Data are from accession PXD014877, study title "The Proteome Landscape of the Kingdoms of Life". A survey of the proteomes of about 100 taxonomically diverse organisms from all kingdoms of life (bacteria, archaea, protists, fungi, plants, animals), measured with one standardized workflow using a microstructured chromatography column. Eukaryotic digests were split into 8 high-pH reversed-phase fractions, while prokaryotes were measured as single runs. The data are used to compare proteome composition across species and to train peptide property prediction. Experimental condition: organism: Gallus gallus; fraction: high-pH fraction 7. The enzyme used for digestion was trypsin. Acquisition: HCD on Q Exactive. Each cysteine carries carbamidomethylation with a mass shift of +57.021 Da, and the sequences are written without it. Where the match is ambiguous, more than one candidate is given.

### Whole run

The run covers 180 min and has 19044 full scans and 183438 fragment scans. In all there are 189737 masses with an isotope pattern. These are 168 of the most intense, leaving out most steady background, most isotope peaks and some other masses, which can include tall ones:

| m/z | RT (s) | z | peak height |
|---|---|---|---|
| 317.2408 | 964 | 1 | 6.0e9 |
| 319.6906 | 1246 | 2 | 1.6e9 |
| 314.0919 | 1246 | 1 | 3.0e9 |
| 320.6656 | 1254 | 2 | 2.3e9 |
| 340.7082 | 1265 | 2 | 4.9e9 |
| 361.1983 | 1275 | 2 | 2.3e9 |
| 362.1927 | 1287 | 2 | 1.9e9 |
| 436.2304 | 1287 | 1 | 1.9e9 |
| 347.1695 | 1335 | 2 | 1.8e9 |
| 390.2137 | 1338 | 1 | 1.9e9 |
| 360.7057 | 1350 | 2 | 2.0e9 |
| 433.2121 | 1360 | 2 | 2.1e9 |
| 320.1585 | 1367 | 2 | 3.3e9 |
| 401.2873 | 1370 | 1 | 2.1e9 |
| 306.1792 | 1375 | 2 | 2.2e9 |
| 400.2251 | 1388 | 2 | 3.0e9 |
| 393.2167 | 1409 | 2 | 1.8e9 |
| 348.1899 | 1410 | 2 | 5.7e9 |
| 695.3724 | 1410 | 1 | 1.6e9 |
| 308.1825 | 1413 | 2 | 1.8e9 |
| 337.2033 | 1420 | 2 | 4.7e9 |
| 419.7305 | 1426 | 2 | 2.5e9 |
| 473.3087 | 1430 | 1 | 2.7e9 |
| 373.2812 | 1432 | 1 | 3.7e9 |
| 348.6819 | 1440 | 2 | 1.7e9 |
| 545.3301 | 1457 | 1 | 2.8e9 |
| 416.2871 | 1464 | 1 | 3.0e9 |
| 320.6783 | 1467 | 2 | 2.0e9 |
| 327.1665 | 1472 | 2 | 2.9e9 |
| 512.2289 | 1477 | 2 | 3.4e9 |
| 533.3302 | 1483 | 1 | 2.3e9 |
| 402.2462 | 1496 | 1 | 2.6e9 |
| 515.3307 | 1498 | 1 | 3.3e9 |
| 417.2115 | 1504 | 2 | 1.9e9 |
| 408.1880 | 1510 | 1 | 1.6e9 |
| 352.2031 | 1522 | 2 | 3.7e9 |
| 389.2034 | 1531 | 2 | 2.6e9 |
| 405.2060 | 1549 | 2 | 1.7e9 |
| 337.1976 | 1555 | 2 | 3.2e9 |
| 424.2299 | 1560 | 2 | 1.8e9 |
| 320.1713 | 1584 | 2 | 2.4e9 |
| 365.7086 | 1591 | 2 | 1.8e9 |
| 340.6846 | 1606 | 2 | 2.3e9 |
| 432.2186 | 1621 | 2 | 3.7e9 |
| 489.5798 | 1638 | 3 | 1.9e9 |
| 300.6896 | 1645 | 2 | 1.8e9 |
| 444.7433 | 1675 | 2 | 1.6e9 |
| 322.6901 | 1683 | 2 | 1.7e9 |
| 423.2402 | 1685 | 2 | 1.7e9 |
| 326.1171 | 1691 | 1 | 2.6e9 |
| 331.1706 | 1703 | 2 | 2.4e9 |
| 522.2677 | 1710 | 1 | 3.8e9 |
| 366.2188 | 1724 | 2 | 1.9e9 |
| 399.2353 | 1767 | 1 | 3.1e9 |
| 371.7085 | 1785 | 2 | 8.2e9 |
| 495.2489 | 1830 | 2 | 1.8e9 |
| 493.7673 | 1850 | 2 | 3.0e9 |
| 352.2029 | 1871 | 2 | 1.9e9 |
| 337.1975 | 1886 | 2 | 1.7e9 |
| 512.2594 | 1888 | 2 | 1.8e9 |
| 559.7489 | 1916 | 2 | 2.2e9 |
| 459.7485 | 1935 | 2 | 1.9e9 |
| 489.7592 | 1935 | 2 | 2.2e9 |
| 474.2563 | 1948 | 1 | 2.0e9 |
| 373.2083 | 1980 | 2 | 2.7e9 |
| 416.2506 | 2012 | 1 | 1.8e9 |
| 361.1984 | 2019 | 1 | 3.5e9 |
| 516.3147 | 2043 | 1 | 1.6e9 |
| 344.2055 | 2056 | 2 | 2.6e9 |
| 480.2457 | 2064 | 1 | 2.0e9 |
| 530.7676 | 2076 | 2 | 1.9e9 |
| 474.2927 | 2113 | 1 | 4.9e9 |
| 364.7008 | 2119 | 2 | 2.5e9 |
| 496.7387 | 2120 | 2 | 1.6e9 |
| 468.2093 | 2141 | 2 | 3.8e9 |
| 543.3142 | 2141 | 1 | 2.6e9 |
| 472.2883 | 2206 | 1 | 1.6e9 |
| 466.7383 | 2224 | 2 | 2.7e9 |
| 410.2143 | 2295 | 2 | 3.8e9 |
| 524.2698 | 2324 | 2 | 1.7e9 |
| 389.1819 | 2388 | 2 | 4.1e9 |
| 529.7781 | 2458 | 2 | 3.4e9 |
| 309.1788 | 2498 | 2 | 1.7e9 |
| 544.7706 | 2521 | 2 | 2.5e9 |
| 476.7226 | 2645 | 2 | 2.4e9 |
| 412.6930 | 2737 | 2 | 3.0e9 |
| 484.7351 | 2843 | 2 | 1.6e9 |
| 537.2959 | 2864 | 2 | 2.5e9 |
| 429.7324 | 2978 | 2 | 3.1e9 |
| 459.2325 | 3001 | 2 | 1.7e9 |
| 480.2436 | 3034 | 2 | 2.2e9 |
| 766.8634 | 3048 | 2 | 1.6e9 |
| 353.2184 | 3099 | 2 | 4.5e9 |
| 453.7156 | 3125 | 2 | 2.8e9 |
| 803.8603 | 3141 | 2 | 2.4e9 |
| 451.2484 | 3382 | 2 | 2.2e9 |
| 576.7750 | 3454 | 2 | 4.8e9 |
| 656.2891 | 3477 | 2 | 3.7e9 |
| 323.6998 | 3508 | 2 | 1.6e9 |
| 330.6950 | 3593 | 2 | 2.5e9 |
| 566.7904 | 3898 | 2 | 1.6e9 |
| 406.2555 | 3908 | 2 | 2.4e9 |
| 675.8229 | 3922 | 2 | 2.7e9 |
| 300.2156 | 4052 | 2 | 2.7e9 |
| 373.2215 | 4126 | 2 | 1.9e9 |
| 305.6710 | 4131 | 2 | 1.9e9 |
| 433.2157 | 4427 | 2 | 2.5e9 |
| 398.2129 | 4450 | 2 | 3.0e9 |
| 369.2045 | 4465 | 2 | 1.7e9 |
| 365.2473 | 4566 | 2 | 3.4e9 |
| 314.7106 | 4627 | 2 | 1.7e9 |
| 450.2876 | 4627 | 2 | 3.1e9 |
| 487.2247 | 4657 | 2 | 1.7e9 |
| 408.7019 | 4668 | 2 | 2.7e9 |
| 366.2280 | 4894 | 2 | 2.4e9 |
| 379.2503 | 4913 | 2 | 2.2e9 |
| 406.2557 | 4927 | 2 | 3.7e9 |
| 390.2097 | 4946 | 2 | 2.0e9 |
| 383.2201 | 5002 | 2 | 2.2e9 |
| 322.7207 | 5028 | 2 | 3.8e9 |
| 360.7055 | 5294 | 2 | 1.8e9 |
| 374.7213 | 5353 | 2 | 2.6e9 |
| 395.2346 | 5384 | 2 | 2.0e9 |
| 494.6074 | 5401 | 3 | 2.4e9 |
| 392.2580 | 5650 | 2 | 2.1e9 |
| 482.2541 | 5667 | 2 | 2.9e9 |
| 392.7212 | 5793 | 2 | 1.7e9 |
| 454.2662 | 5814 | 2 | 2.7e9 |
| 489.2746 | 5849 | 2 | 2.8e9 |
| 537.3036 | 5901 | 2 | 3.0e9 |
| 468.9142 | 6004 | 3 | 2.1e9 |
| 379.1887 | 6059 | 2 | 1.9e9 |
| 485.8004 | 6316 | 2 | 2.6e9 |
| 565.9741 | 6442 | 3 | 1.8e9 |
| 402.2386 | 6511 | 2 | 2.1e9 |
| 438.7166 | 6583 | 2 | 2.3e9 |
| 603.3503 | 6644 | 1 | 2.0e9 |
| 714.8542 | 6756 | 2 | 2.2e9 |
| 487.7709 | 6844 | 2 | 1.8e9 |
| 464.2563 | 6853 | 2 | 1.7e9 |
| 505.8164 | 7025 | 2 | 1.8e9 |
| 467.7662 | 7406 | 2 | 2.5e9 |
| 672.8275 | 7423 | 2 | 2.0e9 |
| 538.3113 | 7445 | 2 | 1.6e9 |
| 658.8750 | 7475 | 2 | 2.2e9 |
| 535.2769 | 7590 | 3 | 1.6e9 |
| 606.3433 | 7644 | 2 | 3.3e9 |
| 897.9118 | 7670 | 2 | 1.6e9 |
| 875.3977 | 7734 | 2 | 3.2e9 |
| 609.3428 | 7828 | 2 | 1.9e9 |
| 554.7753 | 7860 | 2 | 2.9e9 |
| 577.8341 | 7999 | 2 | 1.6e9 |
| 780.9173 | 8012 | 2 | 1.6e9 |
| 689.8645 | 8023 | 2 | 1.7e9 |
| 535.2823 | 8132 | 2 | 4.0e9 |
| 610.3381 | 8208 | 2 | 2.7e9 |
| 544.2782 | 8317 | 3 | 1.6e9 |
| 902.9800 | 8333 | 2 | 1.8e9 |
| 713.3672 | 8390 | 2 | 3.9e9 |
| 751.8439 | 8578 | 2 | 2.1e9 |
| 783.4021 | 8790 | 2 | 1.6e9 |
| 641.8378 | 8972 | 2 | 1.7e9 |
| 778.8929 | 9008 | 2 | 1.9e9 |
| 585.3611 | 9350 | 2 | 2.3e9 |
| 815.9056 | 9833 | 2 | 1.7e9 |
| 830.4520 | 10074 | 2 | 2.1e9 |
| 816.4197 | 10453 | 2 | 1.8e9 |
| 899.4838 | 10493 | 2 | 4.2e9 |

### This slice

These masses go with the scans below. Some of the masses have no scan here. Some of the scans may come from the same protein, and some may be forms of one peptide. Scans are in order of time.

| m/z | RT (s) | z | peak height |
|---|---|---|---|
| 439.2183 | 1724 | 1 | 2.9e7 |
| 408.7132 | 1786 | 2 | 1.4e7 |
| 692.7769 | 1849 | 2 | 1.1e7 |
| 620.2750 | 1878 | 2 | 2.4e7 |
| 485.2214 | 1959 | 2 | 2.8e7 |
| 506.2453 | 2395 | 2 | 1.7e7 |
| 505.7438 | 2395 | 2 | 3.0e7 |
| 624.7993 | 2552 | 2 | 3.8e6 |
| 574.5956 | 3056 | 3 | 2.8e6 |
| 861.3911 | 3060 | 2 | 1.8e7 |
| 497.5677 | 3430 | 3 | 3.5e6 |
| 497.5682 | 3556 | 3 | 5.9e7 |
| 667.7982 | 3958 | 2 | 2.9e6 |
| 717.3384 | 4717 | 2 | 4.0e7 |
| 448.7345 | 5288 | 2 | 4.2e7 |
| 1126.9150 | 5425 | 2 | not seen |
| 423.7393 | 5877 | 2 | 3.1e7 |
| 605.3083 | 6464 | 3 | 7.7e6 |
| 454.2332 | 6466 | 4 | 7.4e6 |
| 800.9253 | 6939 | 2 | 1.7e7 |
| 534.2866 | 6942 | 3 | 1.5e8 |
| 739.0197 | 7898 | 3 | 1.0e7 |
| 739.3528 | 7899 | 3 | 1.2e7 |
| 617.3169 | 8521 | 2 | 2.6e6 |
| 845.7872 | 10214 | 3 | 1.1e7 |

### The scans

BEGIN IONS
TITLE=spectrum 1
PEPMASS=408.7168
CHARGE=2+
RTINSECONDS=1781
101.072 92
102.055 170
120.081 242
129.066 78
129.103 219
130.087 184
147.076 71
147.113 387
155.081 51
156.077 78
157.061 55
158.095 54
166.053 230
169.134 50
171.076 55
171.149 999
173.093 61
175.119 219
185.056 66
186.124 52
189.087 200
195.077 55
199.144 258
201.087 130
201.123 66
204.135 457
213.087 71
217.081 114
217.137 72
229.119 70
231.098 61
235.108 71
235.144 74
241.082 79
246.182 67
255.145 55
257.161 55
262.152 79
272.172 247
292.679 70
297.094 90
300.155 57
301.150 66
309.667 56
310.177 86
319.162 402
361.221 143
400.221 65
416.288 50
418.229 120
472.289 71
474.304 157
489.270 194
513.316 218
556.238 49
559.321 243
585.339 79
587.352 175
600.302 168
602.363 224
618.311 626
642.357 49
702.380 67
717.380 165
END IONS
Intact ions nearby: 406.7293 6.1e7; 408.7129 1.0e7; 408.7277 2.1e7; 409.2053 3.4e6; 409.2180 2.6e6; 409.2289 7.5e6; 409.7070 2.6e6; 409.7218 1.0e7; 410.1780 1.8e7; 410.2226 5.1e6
Fragment matches:
175.119,y_1 +R
472.289,y_4 +SPI
559.321,y_5 +S
158.095,y_1-NH3
241.082,b_2-NH3
101.072,a_1
102.055,imm(E)
Peptide call: QESSPIR 55%; alternatively TPWLDGK 20%
More than one peptide fits the precursor and some of the fragments.
Source protein: peptidylprolyl isomerase (FKBP15, A0A8V1AII9), if the peptide is right

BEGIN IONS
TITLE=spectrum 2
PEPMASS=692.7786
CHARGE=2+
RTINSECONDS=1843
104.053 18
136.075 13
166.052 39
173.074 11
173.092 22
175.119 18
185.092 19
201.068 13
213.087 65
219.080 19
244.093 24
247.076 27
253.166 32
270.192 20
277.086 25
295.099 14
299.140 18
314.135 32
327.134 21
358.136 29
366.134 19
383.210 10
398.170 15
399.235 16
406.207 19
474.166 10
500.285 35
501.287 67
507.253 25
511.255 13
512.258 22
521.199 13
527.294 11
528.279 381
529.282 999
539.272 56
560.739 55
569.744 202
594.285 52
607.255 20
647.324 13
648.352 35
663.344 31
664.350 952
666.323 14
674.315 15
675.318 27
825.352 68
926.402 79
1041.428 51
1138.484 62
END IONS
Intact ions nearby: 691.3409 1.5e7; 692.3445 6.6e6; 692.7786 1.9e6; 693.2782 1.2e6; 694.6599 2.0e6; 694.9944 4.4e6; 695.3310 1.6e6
Fragment matches:
175.119,y_1 +R
406.207,y_4 +GSS
507.253,y_5 +T
594.285,y_6 +S
825.352,y_8 +CA
926.402,y_9 +T
1041.428,y_10 +D
1138.484,y_11 +P
569.744,y_11++
247.076,b_2 +MD
560.739,y_11-H2O++
219.080,a_2
104.053,imm(M)
Peptide call: MDPDTCASTGSSR 99%
Source protein: Disintegrin and metalloproteinase domain-containing protein 10 (ADAM10, A0A8V1A2G9)

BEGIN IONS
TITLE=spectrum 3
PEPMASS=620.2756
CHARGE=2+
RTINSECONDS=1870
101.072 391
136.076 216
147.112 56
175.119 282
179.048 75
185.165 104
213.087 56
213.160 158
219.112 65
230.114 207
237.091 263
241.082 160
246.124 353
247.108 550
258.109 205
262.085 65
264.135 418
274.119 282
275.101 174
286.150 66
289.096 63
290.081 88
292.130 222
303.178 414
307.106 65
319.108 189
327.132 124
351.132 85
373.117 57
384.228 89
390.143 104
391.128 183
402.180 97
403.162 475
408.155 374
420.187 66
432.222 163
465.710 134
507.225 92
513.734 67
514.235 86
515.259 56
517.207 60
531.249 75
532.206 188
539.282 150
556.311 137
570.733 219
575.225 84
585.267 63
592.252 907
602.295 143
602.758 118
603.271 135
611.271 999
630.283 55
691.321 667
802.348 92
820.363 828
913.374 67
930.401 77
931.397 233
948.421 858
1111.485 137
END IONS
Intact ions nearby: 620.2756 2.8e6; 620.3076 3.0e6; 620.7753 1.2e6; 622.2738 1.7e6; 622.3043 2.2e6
Fragment matches:
175.119,y_1 +R
303.178,y_2 +Q
432.222,y_3 +E
592.252,y_4 +C
691.321,y_5 +V
820.363,y_6 +E
948.421,y_7 +Q
1111.485,y_8 +Y
292.130,b_2 +QY
420.187,b_3 +Q
286.150,y_2-NH3
575.225,y_4-NH3
802.348,y_6-H2O
931.397,y_7-NH3
465.710,y_7-H2O++
274.119,b_2-H2O
275.101,b_2-NH3
402.180,b_3-H2O
403.162,b_3-NH3
532.206,b_4-NH3
630.283,b_5-H2O
101.072,a_1
264.135,a_2
611.271,parent-H2O++
230.114,internal-QE-CO
258.109,internal-QE
262.085,internal-CE-CO
290.081,internal-CE
517.207,internal-QEVC
136.076,imm(Y)
Peptide call: QYQEVCEQR 99%
Source protein: peptidylprolyl isomerase (FKBP15, A0A8V1AII9)

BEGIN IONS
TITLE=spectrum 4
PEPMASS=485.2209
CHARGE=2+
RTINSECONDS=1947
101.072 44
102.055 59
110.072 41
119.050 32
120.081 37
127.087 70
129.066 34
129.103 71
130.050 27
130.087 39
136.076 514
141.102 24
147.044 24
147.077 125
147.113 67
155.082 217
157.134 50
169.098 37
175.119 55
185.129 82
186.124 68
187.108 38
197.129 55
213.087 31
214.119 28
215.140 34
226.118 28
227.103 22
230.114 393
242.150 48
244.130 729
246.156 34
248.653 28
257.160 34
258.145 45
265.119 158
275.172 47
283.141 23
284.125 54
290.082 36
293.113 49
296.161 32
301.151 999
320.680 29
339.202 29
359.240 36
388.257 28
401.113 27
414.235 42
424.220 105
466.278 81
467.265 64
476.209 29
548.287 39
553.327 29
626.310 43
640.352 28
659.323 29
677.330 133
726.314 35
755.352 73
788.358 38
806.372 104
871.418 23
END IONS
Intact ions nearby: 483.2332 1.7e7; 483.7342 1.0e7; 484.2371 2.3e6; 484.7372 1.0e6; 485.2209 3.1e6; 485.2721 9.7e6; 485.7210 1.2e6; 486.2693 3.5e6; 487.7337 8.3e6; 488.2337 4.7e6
Fragment matches:
147.113,y_1 +K
275.172,y_2 +Q
388.257,y_3 +I
548.287,y_4 +C
677.330,y_5 +E
806.372,y_6 +E
293.113,b_2 +YE
129.103,y_1-H2O
130.087,y_1-NH3
257.160,y_2-H2O
258.145,y_2-NH3
659.323,y_5-H2O
788.358,y_6-H2O
265.119,a_2
101.072,imm(Q)
102.055,imm(E)
136.076,imm(Y)
Peptide call: YEECIQK 95%
Source protein: peptidylprolyl isomerase (FKBP15, A0A8V1AII9)

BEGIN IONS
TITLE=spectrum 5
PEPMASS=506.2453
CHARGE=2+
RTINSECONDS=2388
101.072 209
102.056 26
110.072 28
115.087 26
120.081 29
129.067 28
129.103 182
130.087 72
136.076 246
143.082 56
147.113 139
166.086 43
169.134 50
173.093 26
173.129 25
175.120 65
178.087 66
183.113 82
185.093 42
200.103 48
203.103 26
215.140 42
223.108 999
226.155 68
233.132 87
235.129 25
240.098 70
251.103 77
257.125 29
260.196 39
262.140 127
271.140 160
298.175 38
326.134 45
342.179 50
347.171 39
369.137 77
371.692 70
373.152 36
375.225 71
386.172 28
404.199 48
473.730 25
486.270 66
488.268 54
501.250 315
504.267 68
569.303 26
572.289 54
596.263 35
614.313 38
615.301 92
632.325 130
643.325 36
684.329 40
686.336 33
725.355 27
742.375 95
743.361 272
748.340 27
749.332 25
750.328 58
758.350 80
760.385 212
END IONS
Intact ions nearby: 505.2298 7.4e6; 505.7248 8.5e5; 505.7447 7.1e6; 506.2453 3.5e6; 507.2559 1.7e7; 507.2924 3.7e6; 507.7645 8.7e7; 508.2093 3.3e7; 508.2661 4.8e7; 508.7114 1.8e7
Fragment matches:
147.113,y_1 +K
262.140,y_2 +D
375.225,y_3 +L
504.267,y_4 +E
632.325,y_5 +Q
760.385,y_6 +Q
251.103,b_2 +SY
129.103,y_1-H2O
130.087,y_1-NH3
614.313,y_5-H2O
615.301,y_5-NH3
742.375,y_6-H2O
743.361,y_6-NH3
371.692,y_6-H2O++
223.108,a_2
257.125,internal-QQ
101.072,imm(Q)
102.056,imm(E)
136.076,imm(Y)
Peptide call: SYQQELDK via the M+1 peak 99%
Source protein: peptidylprolyl isomerase (FKBP15, A0A8V1AII9)

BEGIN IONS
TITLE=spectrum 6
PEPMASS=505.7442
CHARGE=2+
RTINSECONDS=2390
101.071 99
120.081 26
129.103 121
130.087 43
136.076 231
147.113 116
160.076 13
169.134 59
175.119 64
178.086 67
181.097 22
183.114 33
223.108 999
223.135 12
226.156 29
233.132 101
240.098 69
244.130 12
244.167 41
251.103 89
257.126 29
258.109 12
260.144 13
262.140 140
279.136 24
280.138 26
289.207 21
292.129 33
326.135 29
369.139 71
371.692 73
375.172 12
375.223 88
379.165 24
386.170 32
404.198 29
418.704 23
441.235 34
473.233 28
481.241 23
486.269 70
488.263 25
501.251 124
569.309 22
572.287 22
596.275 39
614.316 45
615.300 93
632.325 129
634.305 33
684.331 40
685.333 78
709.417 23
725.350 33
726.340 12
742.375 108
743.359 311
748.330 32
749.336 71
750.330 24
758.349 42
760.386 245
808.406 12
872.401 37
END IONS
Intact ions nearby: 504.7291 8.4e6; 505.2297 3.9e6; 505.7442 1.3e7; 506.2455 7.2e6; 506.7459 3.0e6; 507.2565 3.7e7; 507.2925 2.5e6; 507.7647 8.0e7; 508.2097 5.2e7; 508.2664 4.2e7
Fragment matches:
147.113,y_1 +K
262.140,y_2 +D
375.223,y_3 +L
632.325,y_5 +QE
760.386,y_6 +Q
251.103,b_2 +SY
379.165,b_3 +Q
129.103,y_1-H2O
130.087,y_1-NH3
244.130,y_2-H2O
614.316,y_5-H2O
615.300,y_5-NH3
742.375,y_6-H2O
743.359,y_6-NH3
371.692,y_6-H2O++
223.108,a_2
240.098,internal-QE-H2O
257.126,internal-QQ
258.109,internal-QE
292.129,internal-YQ
386.170,internal-QQE
101.071,imm(Q)
136.076,imm(Y)
Peptide call: SYQQELDK 99%
Source protein: peptidylprolyl isomerase (FKBP15, A0A8V1AII9)

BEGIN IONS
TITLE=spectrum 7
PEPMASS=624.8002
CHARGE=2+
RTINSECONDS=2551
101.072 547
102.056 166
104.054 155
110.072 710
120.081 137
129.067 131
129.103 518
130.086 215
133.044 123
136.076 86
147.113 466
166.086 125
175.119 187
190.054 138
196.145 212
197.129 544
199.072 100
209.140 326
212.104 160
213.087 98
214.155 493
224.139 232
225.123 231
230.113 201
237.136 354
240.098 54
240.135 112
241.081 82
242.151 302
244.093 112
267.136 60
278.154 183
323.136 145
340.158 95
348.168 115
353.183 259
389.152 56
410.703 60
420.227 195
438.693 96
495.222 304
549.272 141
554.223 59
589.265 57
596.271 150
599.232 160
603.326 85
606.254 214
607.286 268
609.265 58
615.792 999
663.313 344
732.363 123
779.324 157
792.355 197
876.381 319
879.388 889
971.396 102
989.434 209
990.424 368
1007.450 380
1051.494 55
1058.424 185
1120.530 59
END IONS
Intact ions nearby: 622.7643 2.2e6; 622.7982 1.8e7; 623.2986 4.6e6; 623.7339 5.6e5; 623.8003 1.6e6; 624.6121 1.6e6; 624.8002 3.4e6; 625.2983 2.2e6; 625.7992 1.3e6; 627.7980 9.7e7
Fragment matches:
147.113,y_1 +K
420.227,y_3 +CL
549.272,y_4 +E
663.313,y_5 +N
792.355,y_6 +E
879.388,y_7 +S
1007.450,y_8 +Q
1120.530,y_9 +L
242.151,b_2 +QL
129.103,y_1-H2O
130.086,y_1-NH3
989.434,y_8-H2O
990.424,y_8-NH3
495.222,y_8-H2O++
224.139,b_2-H2O
225.123,b_2-NH3
353.183,b_3-NH3
971.396,b_8-H2O
101.072,a_1
214.155,a_2
615.792,parent-H2O++
244.093,internal-EN
102.056,imm(E)
133.044,imm(C(cam))
Peptide call: QLQSENECLK 99%
Source protein: Centrosomal protein 85 like (CEP85L, A0A8V0YR67)

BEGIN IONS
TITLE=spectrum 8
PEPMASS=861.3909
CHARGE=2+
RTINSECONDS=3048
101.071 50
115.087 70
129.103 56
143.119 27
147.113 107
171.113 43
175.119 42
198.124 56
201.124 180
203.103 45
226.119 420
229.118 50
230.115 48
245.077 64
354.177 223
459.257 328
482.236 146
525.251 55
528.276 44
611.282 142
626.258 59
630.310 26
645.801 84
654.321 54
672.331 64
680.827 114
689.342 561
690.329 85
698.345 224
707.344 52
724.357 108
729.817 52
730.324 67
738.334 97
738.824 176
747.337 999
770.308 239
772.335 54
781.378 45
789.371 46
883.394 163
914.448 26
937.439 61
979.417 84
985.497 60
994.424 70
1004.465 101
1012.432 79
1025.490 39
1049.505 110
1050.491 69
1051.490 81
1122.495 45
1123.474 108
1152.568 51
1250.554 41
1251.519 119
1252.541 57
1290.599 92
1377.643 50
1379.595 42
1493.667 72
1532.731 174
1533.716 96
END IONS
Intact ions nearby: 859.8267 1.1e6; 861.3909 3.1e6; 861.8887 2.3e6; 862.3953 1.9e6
Fragment matches:
147.113,y_1 +K
459.257,y_4 +PSQ
626.258,y_5 +S[+79.9663]
770.308,y_7 +GS
883.394,y_8 +L
1012.432,y_9 +E
1493.667,y_13
747.337,y_13++
229.118,b_2 +EV
129.103,y_1-H2O
528.276,y_5-H3PO4
672.331,y_7-H3PO4
994.424,y_9-H2O
1122.495,y_10-H2O
1123.474,y_10-NH3
1250.554,y_11-H2O
1251.519,y_11-NH3
1379.595,y_12-NH3
698.345,y_13-H3PO4++
738.334,y_13-H2O++
738.824,y_13-NH3++
201.124,a_2
143.119,internal-LG-CO
171.113,internal-LG
198.124,internal-PQ-CO
226.119,internal-PQ
354.177,internal-PQQ
482.236,internal-PQQQ
611.282,internal-PQQQE
101.071,imm(Q)
Peptide call: EVPQQQELGSS[+79.9663]PSQK 98%
Source protein: peptidylprolyl isomerase (FKBP15, A0A8V1AII9)

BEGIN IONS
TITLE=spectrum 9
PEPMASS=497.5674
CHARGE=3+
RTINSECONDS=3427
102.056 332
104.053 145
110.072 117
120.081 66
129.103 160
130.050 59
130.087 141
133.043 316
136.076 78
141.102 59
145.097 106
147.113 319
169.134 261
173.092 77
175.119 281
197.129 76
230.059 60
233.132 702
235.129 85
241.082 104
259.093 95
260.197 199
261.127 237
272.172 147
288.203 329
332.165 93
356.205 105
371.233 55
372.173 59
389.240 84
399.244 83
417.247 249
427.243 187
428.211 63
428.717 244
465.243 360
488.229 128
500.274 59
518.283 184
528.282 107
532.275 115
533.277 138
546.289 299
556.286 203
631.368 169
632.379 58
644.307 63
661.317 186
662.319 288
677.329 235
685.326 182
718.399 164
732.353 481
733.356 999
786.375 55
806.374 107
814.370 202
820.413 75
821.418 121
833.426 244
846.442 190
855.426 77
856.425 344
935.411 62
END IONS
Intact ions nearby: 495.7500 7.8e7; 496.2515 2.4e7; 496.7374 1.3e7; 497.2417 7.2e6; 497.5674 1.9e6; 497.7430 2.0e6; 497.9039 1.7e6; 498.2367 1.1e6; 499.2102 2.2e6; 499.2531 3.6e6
Fragment matches:
175.119,y_1 +R
288.203,y_2 +I
417.247,y_3 +E
546.289,y_4 +E
677.329,y_5 +M
806.374,y_6 +E
935.411,y_7 +E
356.205,b_3 +RAQ
427.243,b_4 +A
556.286,b_5 +E
685.326,b_6 +E
814.370,b_7 +E
528.282,y_4-H2O
399.244,a_4
786.375,a_7
102.056,imm(E)
104.053,imm(M)
Peptide call: RAQAEEEMEEIR 99%
Source protein: peptidylprolyl isomerase (FKBP15, A0A8V1AII9)

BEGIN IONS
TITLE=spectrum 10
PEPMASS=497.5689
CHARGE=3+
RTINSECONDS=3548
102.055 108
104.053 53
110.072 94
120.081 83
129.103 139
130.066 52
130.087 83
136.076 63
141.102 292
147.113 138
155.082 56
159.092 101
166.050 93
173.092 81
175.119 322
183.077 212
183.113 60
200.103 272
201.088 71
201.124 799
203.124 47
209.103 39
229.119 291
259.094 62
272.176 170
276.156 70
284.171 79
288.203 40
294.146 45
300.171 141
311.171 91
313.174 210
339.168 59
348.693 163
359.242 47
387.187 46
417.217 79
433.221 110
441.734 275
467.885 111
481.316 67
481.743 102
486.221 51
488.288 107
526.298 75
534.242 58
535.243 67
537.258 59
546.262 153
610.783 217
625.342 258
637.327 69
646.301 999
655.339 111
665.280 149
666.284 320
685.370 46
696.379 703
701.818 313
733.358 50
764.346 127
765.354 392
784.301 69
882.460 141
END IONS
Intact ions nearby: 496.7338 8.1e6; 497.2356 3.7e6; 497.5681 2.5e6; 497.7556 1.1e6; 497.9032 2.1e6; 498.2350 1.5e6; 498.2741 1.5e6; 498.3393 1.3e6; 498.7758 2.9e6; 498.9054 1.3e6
Fragment matches:
175.119,y_1 +R
417.217,y_6++
481.743,y_7++ +E
546.262,y_8++ +E
610.783,y_9++ +E
646.301,y_10++ +A
200.103,b_2 +AQ
685.370,y_5-NH3
537.258,y_8-H2O++
701.818,y_11-NH3++
183.077,b_2-NH3
102.055,imm(E)
104.053,imm(M)
Peptide call: AQAEEEMEEIRR 99%
Source protein: peptidylprolyl isomerase (FKBP15, A0A8V1AII9)

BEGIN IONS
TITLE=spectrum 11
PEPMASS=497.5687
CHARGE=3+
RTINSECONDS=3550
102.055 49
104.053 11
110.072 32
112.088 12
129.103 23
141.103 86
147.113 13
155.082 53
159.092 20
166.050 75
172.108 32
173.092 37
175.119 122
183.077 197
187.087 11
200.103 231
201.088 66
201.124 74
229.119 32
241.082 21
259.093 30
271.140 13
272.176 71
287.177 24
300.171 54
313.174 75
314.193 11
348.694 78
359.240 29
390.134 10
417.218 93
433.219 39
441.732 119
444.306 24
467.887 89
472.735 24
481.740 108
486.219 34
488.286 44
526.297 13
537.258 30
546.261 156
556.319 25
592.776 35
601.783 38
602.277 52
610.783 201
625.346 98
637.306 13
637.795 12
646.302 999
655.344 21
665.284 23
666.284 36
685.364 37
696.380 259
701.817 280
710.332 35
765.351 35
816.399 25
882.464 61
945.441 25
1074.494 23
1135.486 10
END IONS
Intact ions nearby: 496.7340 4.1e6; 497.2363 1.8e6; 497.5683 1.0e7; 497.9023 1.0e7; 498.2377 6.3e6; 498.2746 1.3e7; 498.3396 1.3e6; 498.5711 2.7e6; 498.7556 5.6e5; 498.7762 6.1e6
Same precursor as scan 10 and at about the same time. Shared peaks include scan 10's b_2, y_1, y_6++, y_7++, y_8++, y_9++ and y_10++.
Fragment matches:
175.119,y_1 +R
444.306,y_3 +IR
287.177,y_4++ +E
417.218,y_6++ +ME
481.740,y_7++ +E
546.261,y_8++ +E
610.783,y_9++ +E
646.302,y_10++ +A
710.332,y_11++ +Q
200.103,b_2 +AQ
271.140,b_3 +A
314.193,y_2-NH3
556.319,y_4-NH3
685.364,y_5-NH3
816.399,y_6-NH3
945.441,y_7-NH3
472.735,y_7-H2O++
1074.494,y_8-NH3
537.258,y_8-H2O++
601.783,y_9-H2O++
637.795,y_10-NH3++
701.817,y_11-NH3++
183.077,b_2-NH3
172.108,a_2
173.092,internal-AE-CO
201.088,internal-AE
241.082,internal-EE-H2O
259.093,internal-EE
390.134,internal-EEM
102.055,imm(E)
104.053,imm(M)
112.088,imm(R-NH3)
Peptide call: AQAEEEMEEIRR 99%
Source protein: peptidylprolyl isomerase (FKBP15, A0A8V1AII9)

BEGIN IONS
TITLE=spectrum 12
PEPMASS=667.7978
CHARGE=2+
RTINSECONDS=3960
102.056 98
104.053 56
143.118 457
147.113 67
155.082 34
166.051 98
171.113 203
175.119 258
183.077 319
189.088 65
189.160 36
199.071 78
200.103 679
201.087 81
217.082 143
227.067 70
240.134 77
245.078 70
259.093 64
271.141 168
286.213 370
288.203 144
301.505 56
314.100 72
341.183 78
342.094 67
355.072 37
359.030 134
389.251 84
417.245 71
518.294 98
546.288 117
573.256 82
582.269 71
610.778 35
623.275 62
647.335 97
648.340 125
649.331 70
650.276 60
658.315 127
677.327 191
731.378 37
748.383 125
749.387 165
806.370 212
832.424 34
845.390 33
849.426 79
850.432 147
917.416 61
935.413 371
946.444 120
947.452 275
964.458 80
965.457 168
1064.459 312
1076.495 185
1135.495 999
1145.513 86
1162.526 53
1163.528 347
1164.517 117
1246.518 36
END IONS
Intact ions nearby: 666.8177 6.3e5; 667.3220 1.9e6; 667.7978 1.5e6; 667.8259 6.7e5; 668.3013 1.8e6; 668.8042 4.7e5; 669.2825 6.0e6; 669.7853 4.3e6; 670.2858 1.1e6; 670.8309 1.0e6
Compared with scan 9, the neutral mass is about 156.10 Da lighter. Recurring here: scan 9's y_1, y_2, y_3, y_4, y_5, y_6 and y_7. Moved by the same mass: scan 9's b_3 to 200.103 (b_2 here), b_4 to 271.141 (b_3 here).
Fragment matches:
175.119,y_1 +R
288.203,y_2 +I
417.245,y_3 +E
546.288,y_4 +E
677.327,y_5 +M
806.370,y_6 +E
935.413,y_7 +E
1064.459,y_8 +E
1135.495,y_9 +A
200.103,b_2 +AQ
271.141,b_3 +A
1246.518,y_10-NH3
623.275,y_10-H2O++
183.077,b_2-NH3
201.087,internal-AE
259.093,internal-EE
102.056,imm(E)
104.053,imm(M)
Peptide call: AQAEEEMEEIR 99%
Source protein: peptidylprolyl isomerase (FKBP15, A0A8V1AII9)

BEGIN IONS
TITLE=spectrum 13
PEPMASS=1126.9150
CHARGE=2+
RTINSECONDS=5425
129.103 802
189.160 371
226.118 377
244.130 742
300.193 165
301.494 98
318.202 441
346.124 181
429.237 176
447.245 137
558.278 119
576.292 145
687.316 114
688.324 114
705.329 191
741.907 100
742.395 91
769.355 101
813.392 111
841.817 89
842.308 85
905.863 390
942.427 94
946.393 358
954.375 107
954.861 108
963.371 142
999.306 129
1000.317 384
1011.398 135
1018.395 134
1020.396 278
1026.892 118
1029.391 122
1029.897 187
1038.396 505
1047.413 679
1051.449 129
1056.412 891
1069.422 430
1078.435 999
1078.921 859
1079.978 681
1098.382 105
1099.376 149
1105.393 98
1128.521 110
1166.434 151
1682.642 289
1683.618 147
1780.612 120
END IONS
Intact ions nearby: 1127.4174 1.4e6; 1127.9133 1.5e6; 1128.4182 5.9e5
Fragment matches:
129.103,y_1-H2O
Peptide call: KANEDDDDYSDDDYSDDQK 45%
Source protein: RRP15-like protein (DDB_G0271724, Q75JE2, Dictyostelium discoideum), if the peptide is right

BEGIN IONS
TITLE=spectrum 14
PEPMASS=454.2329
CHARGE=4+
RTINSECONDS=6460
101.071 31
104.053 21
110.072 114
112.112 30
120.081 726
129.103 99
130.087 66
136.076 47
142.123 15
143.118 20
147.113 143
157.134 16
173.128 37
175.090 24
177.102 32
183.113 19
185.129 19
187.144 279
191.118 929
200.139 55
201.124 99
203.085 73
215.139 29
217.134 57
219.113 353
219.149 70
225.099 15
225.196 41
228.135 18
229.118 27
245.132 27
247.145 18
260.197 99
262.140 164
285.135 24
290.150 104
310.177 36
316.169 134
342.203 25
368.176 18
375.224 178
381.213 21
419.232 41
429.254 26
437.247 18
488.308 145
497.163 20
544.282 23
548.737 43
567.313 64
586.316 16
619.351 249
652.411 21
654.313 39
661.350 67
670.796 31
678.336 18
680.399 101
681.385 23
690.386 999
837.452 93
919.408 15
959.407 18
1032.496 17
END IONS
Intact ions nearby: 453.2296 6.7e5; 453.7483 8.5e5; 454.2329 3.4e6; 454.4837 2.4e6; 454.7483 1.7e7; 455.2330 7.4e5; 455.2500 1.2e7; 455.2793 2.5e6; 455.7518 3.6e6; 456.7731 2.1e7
Fragment matches:
147.113,y_1 +K
260.197,y_2 +I
375.224,y_3 +D
919.408,y_7
1032.496,y_8 +I
678.336,y_11++ +HSV
215.139,b_2 +TL
129.103,y_1-H2O
130.087,y_1-NH3
187.144,a_2
497.163,internal-HEDD
110.072,imm(H)
120.081,imm(F)
136.076,imm(Y)
Peptide call: TLPFHSVIYHEDDIK 99%
Source protein: Disintegrin and metalloproteinase domain-containing protein 10 (ADAM10, A0A8V1A2G9)
Probably co-isolated: AFAMIIDK, charge 2, m/z 454.75; its peaks: b_2 219.113, y_2 262.140, b_3 290.150, y_4 488.308, y_5 619.351, y_6 690.386, y_7 837.452

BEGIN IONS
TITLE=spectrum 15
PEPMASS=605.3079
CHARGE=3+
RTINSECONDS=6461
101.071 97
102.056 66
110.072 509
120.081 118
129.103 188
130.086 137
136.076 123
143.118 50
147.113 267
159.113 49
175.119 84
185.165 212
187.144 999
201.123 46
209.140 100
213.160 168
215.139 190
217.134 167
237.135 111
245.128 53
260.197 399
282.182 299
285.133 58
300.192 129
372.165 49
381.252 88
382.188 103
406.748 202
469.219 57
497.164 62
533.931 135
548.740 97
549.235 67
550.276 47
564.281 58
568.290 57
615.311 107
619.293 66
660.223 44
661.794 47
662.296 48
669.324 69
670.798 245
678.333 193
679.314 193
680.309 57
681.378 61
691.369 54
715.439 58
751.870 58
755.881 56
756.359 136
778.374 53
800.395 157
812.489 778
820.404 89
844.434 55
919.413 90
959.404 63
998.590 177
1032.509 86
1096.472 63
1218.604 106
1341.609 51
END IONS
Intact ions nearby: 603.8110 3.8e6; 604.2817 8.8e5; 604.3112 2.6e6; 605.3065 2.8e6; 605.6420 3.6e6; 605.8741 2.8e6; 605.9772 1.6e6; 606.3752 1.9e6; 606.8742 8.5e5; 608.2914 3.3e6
The same neutral mass as scan 14, at another charge and at about the same time. The peaks in common include scan 14's b_2, y_1, y_2, y_7, y_8 and y_11++.
Fragment matches:
147.113,y_1 +K
260.197,y_2 +I
619.293,y_5 +EDD
756.359,y_6 +H
919.413,y_7 +Y
1032.509,y_8 +I
1218.604,y_10 +SV
678.333,y_11++ +H
751.870,y_12++ +F
800.395,y_13++ +P
533.931,y_13+++
215.139,b_2 +TL
129.103,y_1-H2O
130.086,y_1-NH3
669.324,y_11-H2O++
187.144,a_2
185.165,internal-VI-CO
213.160,internal-VI
217.134,internal-PF-CO
245.128,internal-PF
282.182,internal-SVI-H2O
285.133,internal-FH
300.192,internal-SVI
372.165,internal-FHS
382.188,internal-PFH
469.219,internal-PFHS
497.164,internal-HEDD
568.290,internal-PFHSV
102.056,imm(E)
110.072,imm(H)
120.081,imm(F)
136.076,imm(Y)
Peptide call: TLPFHSVIYHEDDIK 99%
Source protein: Disintegrin and metalloproteinase domain-containing protein 10 (ADAM10, A0A8V1A2G9)

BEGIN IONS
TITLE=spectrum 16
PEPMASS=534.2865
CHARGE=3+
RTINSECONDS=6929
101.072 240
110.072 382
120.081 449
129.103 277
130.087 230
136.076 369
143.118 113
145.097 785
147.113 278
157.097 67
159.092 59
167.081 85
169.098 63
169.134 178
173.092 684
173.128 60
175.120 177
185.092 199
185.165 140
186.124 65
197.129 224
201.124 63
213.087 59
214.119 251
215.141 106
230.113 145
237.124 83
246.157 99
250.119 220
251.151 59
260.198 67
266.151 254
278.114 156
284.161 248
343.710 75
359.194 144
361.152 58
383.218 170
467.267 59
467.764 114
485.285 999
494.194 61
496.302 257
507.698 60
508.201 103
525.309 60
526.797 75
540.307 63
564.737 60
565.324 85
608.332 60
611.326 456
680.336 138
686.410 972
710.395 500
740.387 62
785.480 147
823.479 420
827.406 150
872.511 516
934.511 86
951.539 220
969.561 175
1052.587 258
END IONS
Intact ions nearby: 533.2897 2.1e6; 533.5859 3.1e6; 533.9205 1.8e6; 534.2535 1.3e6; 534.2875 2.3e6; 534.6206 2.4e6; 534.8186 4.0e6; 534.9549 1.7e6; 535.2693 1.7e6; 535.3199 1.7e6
Fragment matches:
175.120,y_1 +R
246.157,y_2 +A
383.218,y_3 +H
496.302,y_4 +L
611.326,y_5 +D
710.395,y_6 +V
823.479,y_7 +L
951.539,y_8 +Q
1052.587,y_9 +T
526.797,y_9++
608.332,y_10++ +Y
173.092,b_2 +TA
934.511,y_8-NH3
467.267,y_8-H2O++
467.764,y_8-NH3++
145.097,a_2
101.072,imm(Q)
110.072,imm(H)
136.076,imm(Y)
Peptide call: TAVNYTQLVDLHAR 99%
Source protein: Glutathione peroxidase (GPX4, A0A8V1AGW9)

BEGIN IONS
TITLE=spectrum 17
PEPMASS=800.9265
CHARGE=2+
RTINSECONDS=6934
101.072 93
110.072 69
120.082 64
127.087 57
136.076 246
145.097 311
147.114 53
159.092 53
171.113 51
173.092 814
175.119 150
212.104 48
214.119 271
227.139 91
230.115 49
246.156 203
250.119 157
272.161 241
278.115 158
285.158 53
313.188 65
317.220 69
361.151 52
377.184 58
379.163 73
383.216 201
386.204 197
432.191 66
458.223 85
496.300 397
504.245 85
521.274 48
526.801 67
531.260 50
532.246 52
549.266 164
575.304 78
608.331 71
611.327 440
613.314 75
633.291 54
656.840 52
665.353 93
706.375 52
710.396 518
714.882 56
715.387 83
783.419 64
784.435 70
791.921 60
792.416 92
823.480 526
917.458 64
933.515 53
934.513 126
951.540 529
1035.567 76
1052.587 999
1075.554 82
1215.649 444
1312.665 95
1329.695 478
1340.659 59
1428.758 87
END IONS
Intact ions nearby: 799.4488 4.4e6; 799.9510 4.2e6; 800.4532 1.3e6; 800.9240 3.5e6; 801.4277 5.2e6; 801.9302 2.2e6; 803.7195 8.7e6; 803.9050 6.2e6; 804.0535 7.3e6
Same neutral mass as scan 16, in a different charge state and at about the same time. Shared peaks include that scan's y_4, y_5, y_6, y_7, y_8, y_9, y_9++ and y_10++.
Fragment matches:
175.119,y_1 +R
246.156,y_2 +A
383.216,y_3 +H
496.300,y_4 +L
611.327,y_5 +D
710.396,y_6 +V
823.480,y_7 +L
951.540,y_8 +Q
1052.587,y_9 +T
526.801,y_9++
1215.649,y_10 +Y
608.331,y_10++
1329.695,y_11 +N
665.353,y_11++
1428.758,y_12 +V
714.882,y_12++
173.092,b_2 +TA
272.161,b_3 +V
386.204,b_4 +N
549.266,b_5 +Y
934.513,y_8-NH3
1035.567,y_9-NH3
1312.665,y_11-NH3
656.840,y_11-NH3++
706.375,y_12-NH3++
531.260,b_5-H2O
532.246,b_5-NH3
633.291,b_6-NH3
145.097,a_2
521.274,a_5
791.921,parent-H2O++
792.416,parent-NH3++
171.113,internal-AV
212.104,internal-TQ-H2O
214.119,internal-VN
230.115,internal-TQ
250.119,internal-NY-CO
278.115,internal-NY
285.158,internal-AVN
361.151,internal-NYT-H2O
377.184,internal-VNY
379.163,internal-NYT
101.072,imm(Q)
110.072,imm(H)
136.076,imm(Y)
715.387,y_12++ M+1
Peptide call: TAVNYTQLVDLHAR 99%
Source protein: Glutathione peroxidase (GPX4, A0A8V1AGW9)

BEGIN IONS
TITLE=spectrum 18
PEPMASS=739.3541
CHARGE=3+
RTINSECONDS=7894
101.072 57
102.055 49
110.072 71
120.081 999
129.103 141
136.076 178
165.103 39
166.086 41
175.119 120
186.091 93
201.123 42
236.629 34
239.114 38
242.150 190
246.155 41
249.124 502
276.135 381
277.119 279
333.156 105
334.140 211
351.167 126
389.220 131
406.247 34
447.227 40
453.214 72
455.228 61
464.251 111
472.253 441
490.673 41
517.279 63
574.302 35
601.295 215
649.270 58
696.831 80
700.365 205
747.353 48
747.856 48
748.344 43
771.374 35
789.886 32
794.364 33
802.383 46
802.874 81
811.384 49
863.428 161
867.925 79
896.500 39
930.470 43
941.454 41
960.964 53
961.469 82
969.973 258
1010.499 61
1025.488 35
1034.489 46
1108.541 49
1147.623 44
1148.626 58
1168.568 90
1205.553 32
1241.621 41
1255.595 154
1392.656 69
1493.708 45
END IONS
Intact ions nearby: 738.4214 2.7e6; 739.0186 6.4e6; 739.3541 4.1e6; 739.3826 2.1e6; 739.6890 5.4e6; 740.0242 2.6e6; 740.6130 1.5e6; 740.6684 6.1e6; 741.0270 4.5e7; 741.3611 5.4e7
Fragment matches:
175.119,y_1 +R
472.253,y_4 +PAE
236.629,y_4++
601.295,y_5 +E
700.365,y_6 +V
863.428,y_7 +Y
1010.499,y_8 +F
1168.568,y_10 +GT
1255.595,y_11 +S
1392.656,y_12 +H
696.831,y_12++
1493.708,y_13 +T
747.353,y_13++
811.384,y_14++ +Q
867.925,y_15++ +I
941.454,y_16++ +F
969.973,y_17++ +G
1034.489,y_18++ +E
277.119,b_2 +FE
334.140,b_3 +G
1205.553,b_11
455.228,y_4-NH3
802.383,y_14-H2O++
802.874,y_14-NH3++
960.964,y_17-H2O++
1025.488,y_18-H2O++
249.124,a_2
239.114,internal-TH
242.150,internal-IQ
389.220,internal-FIQ
447.227,internal-EGFI
101.072,imm(Q)
102.055,imm(E)
110.072,imm(H)
120.081,imm(F)
136.076,imm(Y)
747.856,y_13++ M+1
961.469,y_17-H2O++ M+1
Peptide call: FEGFIQTHSGTFYVEPAER via the M+1 peak 99%
Source protein: Disintegrin and metalloproteinase domain-containing protein 10 (ADAM10, A0A8V1A2G9)

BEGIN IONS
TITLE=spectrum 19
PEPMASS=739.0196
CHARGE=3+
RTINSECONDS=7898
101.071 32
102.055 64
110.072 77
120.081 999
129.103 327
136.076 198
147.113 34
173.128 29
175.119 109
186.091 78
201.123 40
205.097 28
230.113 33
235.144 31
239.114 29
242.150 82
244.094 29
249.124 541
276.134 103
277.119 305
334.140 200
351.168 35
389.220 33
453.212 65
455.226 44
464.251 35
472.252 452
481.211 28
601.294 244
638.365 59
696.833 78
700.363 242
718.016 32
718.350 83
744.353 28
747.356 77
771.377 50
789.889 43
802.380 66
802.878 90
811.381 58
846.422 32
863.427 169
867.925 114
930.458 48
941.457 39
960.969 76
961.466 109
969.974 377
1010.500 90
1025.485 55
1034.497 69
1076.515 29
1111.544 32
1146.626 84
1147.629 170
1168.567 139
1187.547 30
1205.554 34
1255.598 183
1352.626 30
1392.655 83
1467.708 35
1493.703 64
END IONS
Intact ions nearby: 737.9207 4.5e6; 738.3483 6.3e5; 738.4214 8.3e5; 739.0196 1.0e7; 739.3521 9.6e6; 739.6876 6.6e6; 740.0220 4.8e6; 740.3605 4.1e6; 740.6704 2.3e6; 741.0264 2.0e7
Fragment matches:
175.119,y_1 +R
472.252,y_4 +PAE
601.294,y_5 +E
700.363,y_6 +V
863.427,y_7 +Y
1010.500,y_8 +F
1111.544,y_9 +T
1168.567,y_10 +G
1255.598,y_11 +S
1392.655,y_12 +H
696.833,y_12++
1493.703,y_13 +T
747.356,y_13++
811.381,y_14++ +Q
867.925,y_15++ +I
941.457,y_16++ +F
969.974,y_17++ +G
1034.497,y_18++ +E
277.119,b_2 +FE
334.140,b_3 +G
481.211,b_4 +F
1205.554,b_11
1352.626,b_12 +F
455.226,y_4-NH3
802.380,y_14-H2O++
802.878,y_14-NH3++
960.969,y_17-H2O++
961.466,y_17-NH3++
1025.485,y_18-H2O++
1187.547,b_11-H2O
249.124,a_2
453.212,a_4
205.097,internal-GF
230.113,internal-QT
239.114,internal-TH
242.150,internal-IQ
389.220,internal-FIQ
101.071,imm(Q)
102.055,imm(E)
110.072,imm(H)
120.081,imm(F)
136.076,imm(Y)
Peptide call: FEGFIQTHSGTFYVEPAER 99%
Source protein: Disintegrin and metalloproteinase domain-containing protein 10 (ADAM10, A0A8V1A2G9)

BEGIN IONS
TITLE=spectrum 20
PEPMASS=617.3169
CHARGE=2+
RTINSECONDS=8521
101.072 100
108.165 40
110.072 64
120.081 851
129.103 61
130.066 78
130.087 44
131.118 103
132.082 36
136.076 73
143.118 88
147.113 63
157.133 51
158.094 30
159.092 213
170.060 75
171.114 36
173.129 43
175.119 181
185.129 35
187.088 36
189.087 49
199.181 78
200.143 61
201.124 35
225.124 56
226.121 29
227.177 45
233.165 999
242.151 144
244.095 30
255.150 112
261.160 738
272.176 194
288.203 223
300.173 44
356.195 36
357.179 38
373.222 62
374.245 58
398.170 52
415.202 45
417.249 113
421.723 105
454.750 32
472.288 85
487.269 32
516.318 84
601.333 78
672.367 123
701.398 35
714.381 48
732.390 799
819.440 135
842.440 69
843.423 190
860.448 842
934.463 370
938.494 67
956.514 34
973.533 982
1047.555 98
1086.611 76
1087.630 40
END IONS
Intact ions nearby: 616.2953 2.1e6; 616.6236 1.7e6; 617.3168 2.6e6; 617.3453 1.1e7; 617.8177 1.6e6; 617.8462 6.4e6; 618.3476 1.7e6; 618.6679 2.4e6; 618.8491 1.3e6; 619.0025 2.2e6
Fragment matches:
175.119,y_1 +R
373.222,y_3 +PT
472.288,y_4 +V
601.333,y_5 +E
672.367,y_6 +A
819.440,y_7 +F
934.463,y_8 +D
1047.555,y_9 +L
300.173,b_2 +WL
415.202,b_3 +D
158.094,y_1-NH3
356.195,y_3-NH3
272.176,a_2
120.081,imm(F)
159.092,imm(W)
Peptide call: WLDFAEVPTR 98%
Source protein: Abasic site processing protein HMCES (HMCES, Q5ZJT1)

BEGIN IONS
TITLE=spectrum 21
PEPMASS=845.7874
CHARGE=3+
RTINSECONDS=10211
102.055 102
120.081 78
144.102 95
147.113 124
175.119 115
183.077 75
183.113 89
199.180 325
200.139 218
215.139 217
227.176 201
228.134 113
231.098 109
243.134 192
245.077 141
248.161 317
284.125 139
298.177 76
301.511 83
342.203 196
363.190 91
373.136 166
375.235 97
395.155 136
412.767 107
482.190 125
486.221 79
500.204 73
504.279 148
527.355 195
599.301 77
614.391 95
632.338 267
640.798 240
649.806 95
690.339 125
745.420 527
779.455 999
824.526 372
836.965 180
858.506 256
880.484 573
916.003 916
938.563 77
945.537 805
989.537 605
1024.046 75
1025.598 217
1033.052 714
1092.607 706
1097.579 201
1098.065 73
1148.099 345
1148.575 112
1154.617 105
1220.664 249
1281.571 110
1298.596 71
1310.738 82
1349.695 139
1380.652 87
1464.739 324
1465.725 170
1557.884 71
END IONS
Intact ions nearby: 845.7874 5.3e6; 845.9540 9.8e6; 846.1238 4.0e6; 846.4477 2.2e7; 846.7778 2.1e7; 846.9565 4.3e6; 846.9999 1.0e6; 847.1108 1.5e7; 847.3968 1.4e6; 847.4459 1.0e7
Fragment matches:
147.113,y_1 +K
527.355,y_5
614.391,y_6 +S
824.526,y_8 +PL
412.767,y_8++
938.563,y_9 +N
1025.598,y_10 +S
1154.617,y_22++
228.134,b_2 +QV
1298.596,b_12
649.806,b_12++
1281.571,b_12-NH3
640.798,b_12-H2O++
1380.652,b_13-NH3
690.339,b_13-H2O++
200.139,a_2
102.055,imm(E)
120.081,imm(F)
Peptide call: QVTLGAFGHEEEVISNPLSPAVIK 90%
Source protein: Phosphorylase b kinase regulatory subunit (PHKB, A0A8V0ZRS6)
Probably co-isolated: LLDEQFSILQETVR, charge 2, m/z 845.96; its peaks: y_1 175.119, b_2 227.176, b_3 342.203, y_3 375.235, y_4 504.279, b_5 599.301, y_5 632.338, y_6 745.420, y_7 858.506, y_8 945.537, y_9 1092.607, y_10 1220.664, y_12 1464.739

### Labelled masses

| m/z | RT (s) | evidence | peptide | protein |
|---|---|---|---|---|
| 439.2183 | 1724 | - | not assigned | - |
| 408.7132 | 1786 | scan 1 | QESSPIR (uncertain) | FKBP15, if the peptide is right |
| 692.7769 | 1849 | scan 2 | MDPDTCASTGSSR | ADAM10 |
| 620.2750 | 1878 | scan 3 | QYQEVCEQR | FKBP15 |
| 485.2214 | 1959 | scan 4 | YEECIQK | FKBP15 |
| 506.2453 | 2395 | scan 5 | SYQQELDK via the M+1 peak | FKBP15 |
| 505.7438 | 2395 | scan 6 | SYQQELDK | FKBP15 |
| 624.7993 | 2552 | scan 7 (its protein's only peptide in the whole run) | QLQSENECLK | CEP85L (rests on one peptide) |
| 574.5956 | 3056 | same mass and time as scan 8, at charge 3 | EVPQQQELGSS[+79.9663]PSQK | FKBP15 |
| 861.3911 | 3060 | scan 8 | EVPQQQELGSS[+79.9663]PSQK | FKBP15 |
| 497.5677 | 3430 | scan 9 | RAQAEEEMEEIR | FKBP15 |
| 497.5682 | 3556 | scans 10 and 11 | AQAEEEMEEIRR | FKBP15 |
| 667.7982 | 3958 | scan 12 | AQAEEEMEEIR | FKBP15 |
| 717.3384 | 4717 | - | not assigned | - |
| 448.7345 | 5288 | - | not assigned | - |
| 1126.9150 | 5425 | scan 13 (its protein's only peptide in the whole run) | KANEDDDDYSDDDYSDDQK (only a guess) | RRP15-like protein (Q75JE2), if the peptide is right (rests on one peptide) |
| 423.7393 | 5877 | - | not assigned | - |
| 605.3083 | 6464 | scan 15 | TLPFHSVIYHEDDIK | ADAM10 |
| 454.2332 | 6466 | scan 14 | TLPFHSVIYHEDDIK | ADAM10 |
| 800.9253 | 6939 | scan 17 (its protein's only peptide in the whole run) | TAVNYTQLVDLHAR | GPX4 (rests on one peptide) |
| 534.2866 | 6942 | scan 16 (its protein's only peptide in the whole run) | TAVNYTQLVDLHAR | GPX4 (rests on one peptide) |
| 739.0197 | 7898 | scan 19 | FEGFIQTHSGTFYVEPAER | ADAM10 |
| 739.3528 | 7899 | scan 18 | FEGFIQTHSGTFYVEPAER via the M+1 peak | ADAM10 |
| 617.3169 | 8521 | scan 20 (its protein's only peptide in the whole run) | WLDFAEVPTR | HMCES (rests on one peptide) |
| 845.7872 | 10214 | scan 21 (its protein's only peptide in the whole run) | QVTLGAFGHEEEVISNPLSPAVIK | PHKB (rests on one peptide) |

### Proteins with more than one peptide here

- Scans 2, 14, 15, 18 and 19: 3 peptides of Disintegrin and metalloproteinase domain-containing protein 10 (ADAM10, A0A8V1A2G9). These scans cover residues 124-142, 148-162 and 603-615 of its 758 residues.
- Scans 3, 4, 5, 6, 8, 9, 10, 11 and 12: 7 peptides of peptidylprolyl isomerase (FKBP15, A0A8V1AII9). These scans cover residues 747-767, 816-824, 883-889 and 1180-1194 of its 1251 residues. Scan 1 may belong here too.